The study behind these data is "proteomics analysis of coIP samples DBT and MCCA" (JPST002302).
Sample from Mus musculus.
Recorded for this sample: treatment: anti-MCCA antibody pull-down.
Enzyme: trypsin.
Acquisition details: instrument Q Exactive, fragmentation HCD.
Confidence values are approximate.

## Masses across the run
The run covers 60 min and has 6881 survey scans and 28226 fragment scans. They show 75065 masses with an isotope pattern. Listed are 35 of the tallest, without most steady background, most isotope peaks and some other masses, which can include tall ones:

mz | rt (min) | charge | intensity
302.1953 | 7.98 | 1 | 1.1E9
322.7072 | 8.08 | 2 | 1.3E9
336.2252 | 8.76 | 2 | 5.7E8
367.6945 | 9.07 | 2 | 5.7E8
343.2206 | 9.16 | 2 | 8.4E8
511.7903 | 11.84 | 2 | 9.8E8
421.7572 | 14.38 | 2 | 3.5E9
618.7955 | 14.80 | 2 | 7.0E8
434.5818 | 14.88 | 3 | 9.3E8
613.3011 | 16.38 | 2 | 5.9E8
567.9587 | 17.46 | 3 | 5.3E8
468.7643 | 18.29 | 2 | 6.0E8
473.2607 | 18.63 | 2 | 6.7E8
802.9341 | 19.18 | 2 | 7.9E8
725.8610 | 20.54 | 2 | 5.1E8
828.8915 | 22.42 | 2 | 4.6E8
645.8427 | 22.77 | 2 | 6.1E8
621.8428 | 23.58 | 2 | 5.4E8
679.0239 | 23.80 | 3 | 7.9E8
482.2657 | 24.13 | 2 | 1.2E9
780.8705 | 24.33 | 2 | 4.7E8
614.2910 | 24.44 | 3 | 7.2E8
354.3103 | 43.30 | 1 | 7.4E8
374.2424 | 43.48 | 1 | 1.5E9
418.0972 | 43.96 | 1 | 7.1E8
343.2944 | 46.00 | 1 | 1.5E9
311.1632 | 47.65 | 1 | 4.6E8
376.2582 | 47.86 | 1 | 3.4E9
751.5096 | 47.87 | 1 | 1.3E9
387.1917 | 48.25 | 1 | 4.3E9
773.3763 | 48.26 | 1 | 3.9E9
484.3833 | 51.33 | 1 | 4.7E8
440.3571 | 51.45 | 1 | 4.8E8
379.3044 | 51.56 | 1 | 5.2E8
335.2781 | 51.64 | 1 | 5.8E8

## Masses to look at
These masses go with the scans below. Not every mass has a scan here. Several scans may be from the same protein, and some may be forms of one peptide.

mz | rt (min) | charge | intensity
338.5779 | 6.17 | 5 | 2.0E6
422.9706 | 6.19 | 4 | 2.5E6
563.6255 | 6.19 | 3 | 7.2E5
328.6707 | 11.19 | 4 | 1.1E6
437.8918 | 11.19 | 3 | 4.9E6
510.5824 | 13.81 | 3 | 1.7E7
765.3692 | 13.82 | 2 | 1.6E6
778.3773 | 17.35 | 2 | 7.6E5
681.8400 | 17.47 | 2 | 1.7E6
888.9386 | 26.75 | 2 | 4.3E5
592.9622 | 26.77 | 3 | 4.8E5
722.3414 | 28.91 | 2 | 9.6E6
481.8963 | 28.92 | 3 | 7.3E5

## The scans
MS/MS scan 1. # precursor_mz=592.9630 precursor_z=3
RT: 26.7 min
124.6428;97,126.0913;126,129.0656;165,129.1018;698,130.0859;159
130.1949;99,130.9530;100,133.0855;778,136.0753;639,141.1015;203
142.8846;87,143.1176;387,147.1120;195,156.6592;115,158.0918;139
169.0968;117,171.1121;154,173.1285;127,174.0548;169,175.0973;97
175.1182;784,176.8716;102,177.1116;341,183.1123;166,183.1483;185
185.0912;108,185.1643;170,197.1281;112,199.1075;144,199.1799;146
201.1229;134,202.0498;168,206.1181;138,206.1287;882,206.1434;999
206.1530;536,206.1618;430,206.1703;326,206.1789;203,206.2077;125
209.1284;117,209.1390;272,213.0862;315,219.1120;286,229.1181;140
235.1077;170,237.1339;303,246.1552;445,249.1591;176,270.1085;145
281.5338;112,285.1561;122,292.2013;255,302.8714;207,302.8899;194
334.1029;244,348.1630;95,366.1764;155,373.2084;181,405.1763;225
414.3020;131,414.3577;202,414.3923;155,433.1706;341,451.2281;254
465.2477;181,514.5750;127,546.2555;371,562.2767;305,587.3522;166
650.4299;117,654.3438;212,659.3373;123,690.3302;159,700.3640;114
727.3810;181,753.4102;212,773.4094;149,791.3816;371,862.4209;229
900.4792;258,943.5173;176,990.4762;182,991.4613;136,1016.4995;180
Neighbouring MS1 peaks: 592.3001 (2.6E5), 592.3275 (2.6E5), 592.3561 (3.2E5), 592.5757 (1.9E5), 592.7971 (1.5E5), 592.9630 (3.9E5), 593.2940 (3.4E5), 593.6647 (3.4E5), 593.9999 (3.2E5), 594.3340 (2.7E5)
Shortlist:
1. W[Dioxidation]DVLIQQATQC[Carbamidomethyl]LNR	90%
Protein: Heterogeneous nuclear ribonucleoprotein U-like protein 1 (Hnrnpul1, Q8VDM6)
Annotated peaks: {"158.09": "y1-NH3", "175.12": "y1", "334.10": "b2", "405.18": "a3", "433.17": "b3", "546.26": "b4", "562.28": "y4", "659.34": "b5", "690.33": "y5", "791.38": "y6", "862.42": "y7", "990.48": "y8"}

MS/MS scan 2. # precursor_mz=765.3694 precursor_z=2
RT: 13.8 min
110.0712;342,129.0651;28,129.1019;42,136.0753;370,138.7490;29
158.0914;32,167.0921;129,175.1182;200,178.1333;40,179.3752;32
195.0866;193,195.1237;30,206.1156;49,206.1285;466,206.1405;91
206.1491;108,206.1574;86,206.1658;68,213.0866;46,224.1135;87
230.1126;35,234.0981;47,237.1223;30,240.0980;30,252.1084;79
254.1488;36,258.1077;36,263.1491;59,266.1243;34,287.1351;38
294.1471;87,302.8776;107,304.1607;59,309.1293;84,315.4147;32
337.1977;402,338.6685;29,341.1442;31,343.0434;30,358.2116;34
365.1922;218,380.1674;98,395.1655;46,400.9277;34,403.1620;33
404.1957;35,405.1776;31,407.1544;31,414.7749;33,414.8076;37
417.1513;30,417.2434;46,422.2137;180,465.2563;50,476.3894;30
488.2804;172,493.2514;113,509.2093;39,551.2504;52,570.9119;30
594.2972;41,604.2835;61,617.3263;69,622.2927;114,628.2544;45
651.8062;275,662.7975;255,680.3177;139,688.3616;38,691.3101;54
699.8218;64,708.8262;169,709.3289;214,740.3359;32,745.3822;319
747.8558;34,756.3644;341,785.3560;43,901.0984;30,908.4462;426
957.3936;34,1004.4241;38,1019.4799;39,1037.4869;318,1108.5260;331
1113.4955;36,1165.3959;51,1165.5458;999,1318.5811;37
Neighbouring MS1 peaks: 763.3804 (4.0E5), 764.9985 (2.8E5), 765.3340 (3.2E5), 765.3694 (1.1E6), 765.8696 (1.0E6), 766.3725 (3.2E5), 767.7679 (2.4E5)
Shortlist:
1. IGGHGAEYGAEALER	99%
Protein: Hemoglobin subunit alpha (Hba, P01942) (or a close relative)
Annotated peaks: {"110.07": "H immonium", "129.07": "GA internal", "136.08": "Y immonium", "158.09": "y1-NH3", "167.09": "GH-CO internal", "175.12": "y1", "195.09": "GH internal", "240.10": "GAE-H2O internal", "252.11": "GGH internal", "258.11": "GAE internal", "266.12": "HGA internal", "287.14": "y2-NH3", "304.16": "y2", "309.13": "GGHG internal", "337.20": "a4", "365.19": "b4", "395.17": "HGAE internal", "417.24": "y3", "422.21": "b5", "465.26": "a6", "488.28": "y4", "493.25": "b6", "594.30": "a7", "604.28": "b7-H2O", "617.33": "y5", "622.29": "b7", "651.81": "y12^2", "680.32": "y13^2", "688.36": "y6", "699.82": "y14-H2O^2", "708.83": "y14^2", "709.33": "y14^2+i", "745.38": "y7", "756.36": "precursor-H2O^2", "785.36": "b8", "908.45": "y8", "1019.48": "y9-H2O", "1037.49": "y9", "1108.53": "y10", "1113.50": "b12", "1165.55": "y11"}

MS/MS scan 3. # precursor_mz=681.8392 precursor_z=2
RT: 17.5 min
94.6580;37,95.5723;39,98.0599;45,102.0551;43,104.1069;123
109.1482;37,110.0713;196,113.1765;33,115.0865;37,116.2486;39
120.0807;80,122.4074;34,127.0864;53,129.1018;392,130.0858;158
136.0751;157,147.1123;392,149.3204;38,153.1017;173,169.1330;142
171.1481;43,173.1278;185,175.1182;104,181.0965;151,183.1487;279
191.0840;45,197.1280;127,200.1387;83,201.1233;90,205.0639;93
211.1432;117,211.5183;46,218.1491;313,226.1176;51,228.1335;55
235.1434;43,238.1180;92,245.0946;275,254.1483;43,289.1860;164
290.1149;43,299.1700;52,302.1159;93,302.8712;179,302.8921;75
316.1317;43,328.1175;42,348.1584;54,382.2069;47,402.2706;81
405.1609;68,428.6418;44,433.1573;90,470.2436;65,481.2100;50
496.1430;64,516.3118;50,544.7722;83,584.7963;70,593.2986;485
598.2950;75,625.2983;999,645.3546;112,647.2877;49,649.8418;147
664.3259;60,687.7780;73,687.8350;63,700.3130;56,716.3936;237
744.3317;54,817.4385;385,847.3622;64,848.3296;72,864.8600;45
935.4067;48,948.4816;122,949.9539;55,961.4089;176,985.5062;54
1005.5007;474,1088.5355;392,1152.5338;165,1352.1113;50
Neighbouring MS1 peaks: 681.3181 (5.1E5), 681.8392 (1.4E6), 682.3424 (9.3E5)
Shortlist:
1. LPM[Oxidation]GMTAENLAAK	99%
Protein: 3-ketoacyl-CoA thiolase, mitochondrial (Acaa2, Q8BWT1)
Annotated peaks: {"102.06": "E immonium", "129.10": "y1-H2O", "130.09": "y1-NH3", "147.11": "y1", "183.15": "a2", "200.14": "y2-H2O", "201.12": "y2-NH3", "205.06": "M[Oxidation]G internal", "211.14": "b2", "218.15": "y2", "228.13": "NL internal", "245.09": "PM[Oxidation] internal", "289.19": "y3", "290.11": "GMT internal", "299.17": "NLA internal", "302.12": "PM[Oxidation]G internal", "402.27": "y4", "433.16": "PM[Oxidation]GM internal", "516.31": "y5", "593.30": "y12-CH4SO^2", "625.30": "y12^2", "645.35": "y6", "647.29": "b6", "649.84": "precursor-CH4SO^2", "700.31": "b7-H2O", "716.39": "y7", "817.44": "y8", "847.36": "b8", "948.48": "y9", "961.41": "b9", "1005.50": "y10", "1088.54": "y11-CH4SO", "1152.53": "y11"}

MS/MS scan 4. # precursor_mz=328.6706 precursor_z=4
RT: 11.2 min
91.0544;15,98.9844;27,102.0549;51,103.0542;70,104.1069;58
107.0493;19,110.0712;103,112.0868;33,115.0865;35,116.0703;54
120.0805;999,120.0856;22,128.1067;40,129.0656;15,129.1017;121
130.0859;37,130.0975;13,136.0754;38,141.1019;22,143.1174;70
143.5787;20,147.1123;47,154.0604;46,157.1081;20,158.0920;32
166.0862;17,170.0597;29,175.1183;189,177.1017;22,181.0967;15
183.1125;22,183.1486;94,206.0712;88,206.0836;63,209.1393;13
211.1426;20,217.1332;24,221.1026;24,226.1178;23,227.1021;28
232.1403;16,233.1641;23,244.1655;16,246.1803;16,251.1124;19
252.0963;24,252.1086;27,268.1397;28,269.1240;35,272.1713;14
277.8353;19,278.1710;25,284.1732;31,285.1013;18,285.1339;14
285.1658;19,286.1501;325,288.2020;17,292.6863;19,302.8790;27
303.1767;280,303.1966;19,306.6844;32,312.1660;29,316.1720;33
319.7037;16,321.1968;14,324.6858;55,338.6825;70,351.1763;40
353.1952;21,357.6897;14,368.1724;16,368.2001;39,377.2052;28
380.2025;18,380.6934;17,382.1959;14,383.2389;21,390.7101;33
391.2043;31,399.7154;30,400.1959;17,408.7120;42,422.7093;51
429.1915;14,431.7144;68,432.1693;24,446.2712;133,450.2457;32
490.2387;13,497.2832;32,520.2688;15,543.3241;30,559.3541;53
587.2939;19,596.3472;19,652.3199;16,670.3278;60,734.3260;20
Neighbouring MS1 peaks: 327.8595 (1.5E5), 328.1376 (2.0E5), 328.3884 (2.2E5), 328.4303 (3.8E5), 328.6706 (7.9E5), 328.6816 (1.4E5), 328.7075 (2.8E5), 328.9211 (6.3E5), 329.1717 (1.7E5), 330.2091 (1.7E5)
Shortlist:
1. KM[Oxidation]RPFEGFQR	99%
Protein: Heterogeneous nuclear ribonucleoprotein U-like protein 1 (Hnrnpul1, Q8VDM6)
Annotated peaks: {"102.05": "E immonium", "112.09": "R-NH3 immonium", "120.08": "F immonium", "143.58": "y2-NH3^2", "157.11": "y1-H2O", "158.09": "y1-NH3", "175.12": "y1", "177.10": "b4^3", "285.17": "y2-H2O", "286.15": "y2-NH3", "303.18": "y2", "338.68": "b5^2", "422.71": "b7-H2O^2", "431.71": "b7^2", "450.25": "y3", "490.24": "y4-NH3"}

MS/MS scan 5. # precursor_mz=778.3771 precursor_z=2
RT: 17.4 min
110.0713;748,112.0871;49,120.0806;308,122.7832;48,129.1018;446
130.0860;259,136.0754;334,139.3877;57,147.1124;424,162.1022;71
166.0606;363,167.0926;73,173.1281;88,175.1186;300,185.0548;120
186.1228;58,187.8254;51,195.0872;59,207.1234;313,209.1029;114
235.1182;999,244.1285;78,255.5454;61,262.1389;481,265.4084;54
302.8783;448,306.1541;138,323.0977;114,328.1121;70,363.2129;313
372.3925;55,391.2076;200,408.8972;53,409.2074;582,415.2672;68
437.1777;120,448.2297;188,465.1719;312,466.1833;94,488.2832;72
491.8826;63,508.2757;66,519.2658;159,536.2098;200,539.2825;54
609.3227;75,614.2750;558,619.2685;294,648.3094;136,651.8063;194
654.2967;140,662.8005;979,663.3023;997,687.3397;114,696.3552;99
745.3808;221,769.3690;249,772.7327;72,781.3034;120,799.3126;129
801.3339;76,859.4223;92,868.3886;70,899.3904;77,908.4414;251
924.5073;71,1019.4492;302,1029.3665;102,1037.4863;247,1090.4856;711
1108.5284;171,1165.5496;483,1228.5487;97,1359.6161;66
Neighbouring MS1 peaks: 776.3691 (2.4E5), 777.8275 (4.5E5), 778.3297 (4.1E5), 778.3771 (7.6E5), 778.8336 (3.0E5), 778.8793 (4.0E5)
Relative to scan 2, this peptide measures about 26.02 Da heavier. Recurring here: that scan's y1, y4, y7, y8, y9, y10, y11 and y12^2. Shifted by that mass: scan 2's b4 to 391.21, b5 to 448.23, b6 to 519.27, b7 to 648.31.
Shortlist:
1. [Delta:H(2)C(2)]-IGGHGAEYGAEALER	70%
2. something else	30%
Protein: Hemoglobin subunit alpha (Hba, P01942) (or a close relative), if the peptide is right
Annotated peaks: {"110.07": "H immonium", "112.09": "R-NH3 immonium", "136.08": "Y immonium", "175.12": "y1", "363.21": "a4", "391.21": "b4", "448.23": "b5", "488.28": "y4", "519.27": "b6", "648.31": "b7", "651.81": "y12^2", "745.38": "y7", "769.37": "precursor-H2O^2", "868.39": "b9", "908.44": "y8", "1037.49": "y9", "1108.53": "y10", "1165.55": "y11", "1359.62": "y13"}

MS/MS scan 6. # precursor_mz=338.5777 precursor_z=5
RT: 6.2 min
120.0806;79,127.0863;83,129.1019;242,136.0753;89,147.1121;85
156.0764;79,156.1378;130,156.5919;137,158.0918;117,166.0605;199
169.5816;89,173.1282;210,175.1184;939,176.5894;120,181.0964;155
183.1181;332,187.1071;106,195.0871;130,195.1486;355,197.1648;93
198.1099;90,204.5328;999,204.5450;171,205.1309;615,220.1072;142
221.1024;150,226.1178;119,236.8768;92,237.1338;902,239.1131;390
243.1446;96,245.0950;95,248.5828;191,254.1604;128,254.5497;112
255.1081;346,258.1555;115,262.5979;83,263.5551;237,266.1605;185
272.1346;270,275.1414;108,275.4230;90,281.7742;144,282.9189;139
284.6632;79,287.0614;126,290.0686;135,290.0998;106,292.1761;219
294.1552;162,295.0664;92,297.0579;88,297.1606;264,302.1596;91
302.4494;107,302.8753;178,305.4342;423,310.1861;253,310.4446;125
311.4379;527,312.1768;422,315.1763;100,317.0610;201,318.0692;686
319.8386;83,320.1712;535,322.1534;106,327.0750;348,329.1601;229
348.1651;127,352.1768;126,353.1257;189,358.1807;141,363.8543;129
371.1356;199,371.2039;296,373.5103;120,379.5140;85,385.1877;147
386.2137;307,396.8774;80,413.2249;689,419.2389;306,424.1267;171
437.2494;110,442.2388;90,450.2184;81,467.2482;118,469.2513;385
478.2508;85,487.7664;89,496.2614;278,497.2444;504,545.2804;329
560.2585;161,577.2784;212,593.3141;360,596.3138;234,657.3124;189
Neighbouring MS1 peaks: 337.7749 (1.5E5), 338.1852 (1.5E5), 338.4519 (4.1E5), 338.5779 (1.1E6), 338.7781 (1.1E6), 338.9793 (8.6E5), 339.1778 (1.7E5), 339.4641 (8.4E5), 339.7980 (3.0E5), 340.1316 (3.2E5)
Shortlist:
1. VHTVVDRPQPM[Oxidation]THR	99%
Protein: BAG family molecular chaperone regulator 3 (Bag3, Q9JLV1)
Annotated peaks: {"156.59": "y2^2", "158.09": "y1-NH3", "175.12": "y1", "198.11": "y3-H2O^2", "237.13": "b2", "297.16": "y5-CH4SO^2", "310.19": "a3", "312.18": "y2", "320.17": "b3-H2O", "329.16": "y5^2", "371.20": "VDR internal", "385.19": "y9^3", "413.22": "y3", "419.24": "b4-H2O", "437.25": "b4", "496.26": "y4-CH4SO", "497.24": "DRPQ internal", "545.28": "y9-CH4SO^2", "560.26": "y4", "577.28": "y9^2", "593.31": "y5-CH4SO", "657.31": "y5"}

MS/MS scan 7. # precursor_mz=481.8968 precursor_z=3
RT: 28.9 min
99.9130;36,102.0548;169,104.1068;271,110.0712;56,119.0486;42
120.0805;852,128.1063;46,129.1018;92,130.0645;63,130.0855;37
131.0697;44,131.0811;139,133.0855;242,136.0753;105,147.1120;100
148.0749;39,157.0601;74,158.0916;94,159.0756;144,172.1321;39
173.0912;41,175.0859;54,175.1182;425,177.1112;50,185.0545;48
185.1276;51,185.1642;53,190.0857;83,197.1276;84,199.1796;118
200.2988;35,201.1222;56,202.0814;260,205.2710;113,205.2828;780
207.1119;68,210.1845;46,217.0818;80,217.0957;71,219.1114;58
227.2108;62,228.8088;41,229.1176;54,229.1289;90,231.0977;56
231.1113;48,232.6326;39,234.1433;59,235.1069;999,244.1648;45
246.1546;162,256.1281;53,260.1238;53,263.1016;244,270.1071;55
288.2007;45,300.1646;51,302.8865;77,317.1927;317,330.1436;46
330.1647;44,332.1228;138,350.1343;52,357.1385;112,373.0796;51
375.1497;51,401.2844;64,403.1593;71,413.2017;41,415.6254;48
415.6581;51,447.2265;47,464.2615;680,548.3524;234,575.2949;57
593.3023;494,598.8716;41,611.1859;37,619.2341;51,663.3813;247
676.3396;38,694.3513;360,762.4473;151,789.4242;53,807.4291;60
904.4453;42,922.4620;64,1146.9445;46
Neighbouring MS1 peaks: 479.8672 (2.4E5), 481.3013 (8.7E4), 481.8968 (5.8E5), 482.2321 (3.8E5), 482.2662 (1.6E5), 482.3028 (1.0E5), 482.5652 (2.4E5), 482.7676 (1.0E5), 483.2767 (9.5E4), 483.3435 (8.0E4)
Shortlist:
1. DFSATDLTEFAAR	99%
Protein: 3-ketoacyl-CoA thiolase, mitochondrial (Acaa2, Q8BWT1)
Annotated peaks: {"102.05": "E immonium", "120.08": "F immonium", "131.08": "SA-CO internal", "158.09": "y1-NH3", "159.08": "SA internal", "173.09": "AT internal", "175.12": "y1", "201.12": "DL-CO internal", "217.08": "TD internal", "219.11": "FA internal", "229.12": "DL internal", "229.13": "y2-NH3", "231.10": "TE internal", "232.63": "y4^2", "235.11": "a2", "246.15": "y2", "260.12": "SAT internal", "263.10": "b2", "300.16": "y3-NH3", "317.19": "y3", "330.16": "TDL internal", "332.12": "b3-H2O", "350.13": "b3", "375.15": "SATD internal", "403.16": "b4-H2O", "447.23": "y4-NH3", "464.26": "y4", "575.29": "y5-H2O", "593.30": "y5", "619.23": "b6-H2O", "676.34": "y6-H2O", "694.35": "y6", "789.42": "y7-H2O", "807.43": "y7", "904.45": "y8-H2O", "922.46": "y8"}

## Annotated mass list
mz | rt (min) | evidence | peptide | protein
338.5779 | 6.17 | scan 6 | VHTVVDRPQPM[Oxidation]THR | Bag3
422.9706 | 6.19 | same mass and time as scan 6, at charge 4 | VHTVVDRPQPM[Oxidation]THR | Bag3
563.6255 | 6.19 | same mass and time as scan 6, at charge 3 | VHTVVDRPQPM[Oxidation]THR | Bag3
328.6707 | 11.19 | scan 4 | KM[Oxidation]RPFEGFQR | Hnrnpul1
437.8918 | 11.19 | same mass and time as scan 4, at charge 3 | KM[Oxidation]RPFEGFQR | Hnrnpul1
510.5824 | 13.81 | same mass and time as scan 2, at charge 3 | IGGHGAEYGAEALER | Hba (or a close relative)
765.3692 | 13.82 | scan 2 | IGGHGAEYGAEALER | Hba (or a close relative)
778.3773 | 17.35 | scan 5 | [Delta:H(2)C(2)]-IGGHGAEYGAEALER (uncertain) | Hba (or a close relative), if the peptide is right
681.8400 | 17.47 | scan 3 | LPM[Oxidation]GMTAENLAAK | Acaa2
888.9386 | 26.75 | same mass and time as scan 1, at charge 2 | W[Dioxidation]DVLIQQATQC[Carbamidomethyl]LNR | Hnrnpul1
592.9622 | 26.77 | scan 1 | W[Dioxidation]DVLIQQATQC[Carbamidomethyl]LNR | Hnrnpul1
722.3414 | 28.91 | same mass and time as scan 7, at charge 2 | DFSATDLTEFAAR | Acaa2
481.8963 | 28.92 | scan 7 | DFSATDLTEFAAR | Acaa2

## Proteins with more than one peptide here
- Scans 1 and 4: 2 peptides of Heterogeneous nuclear ribonucleoprotein U-like protein 1 (Hnrnpul1, Q8VDM6). These scans cover residues 478-491 and 518-527 of its 859 residues.
- Scans 3 and 7: 2 peptides of 3-ketoacyl-CoA thiolase, mitochondrial (Acaa2, Q8BWT1). These scans cover residues 26-38 and 159-171 of its 397 residues.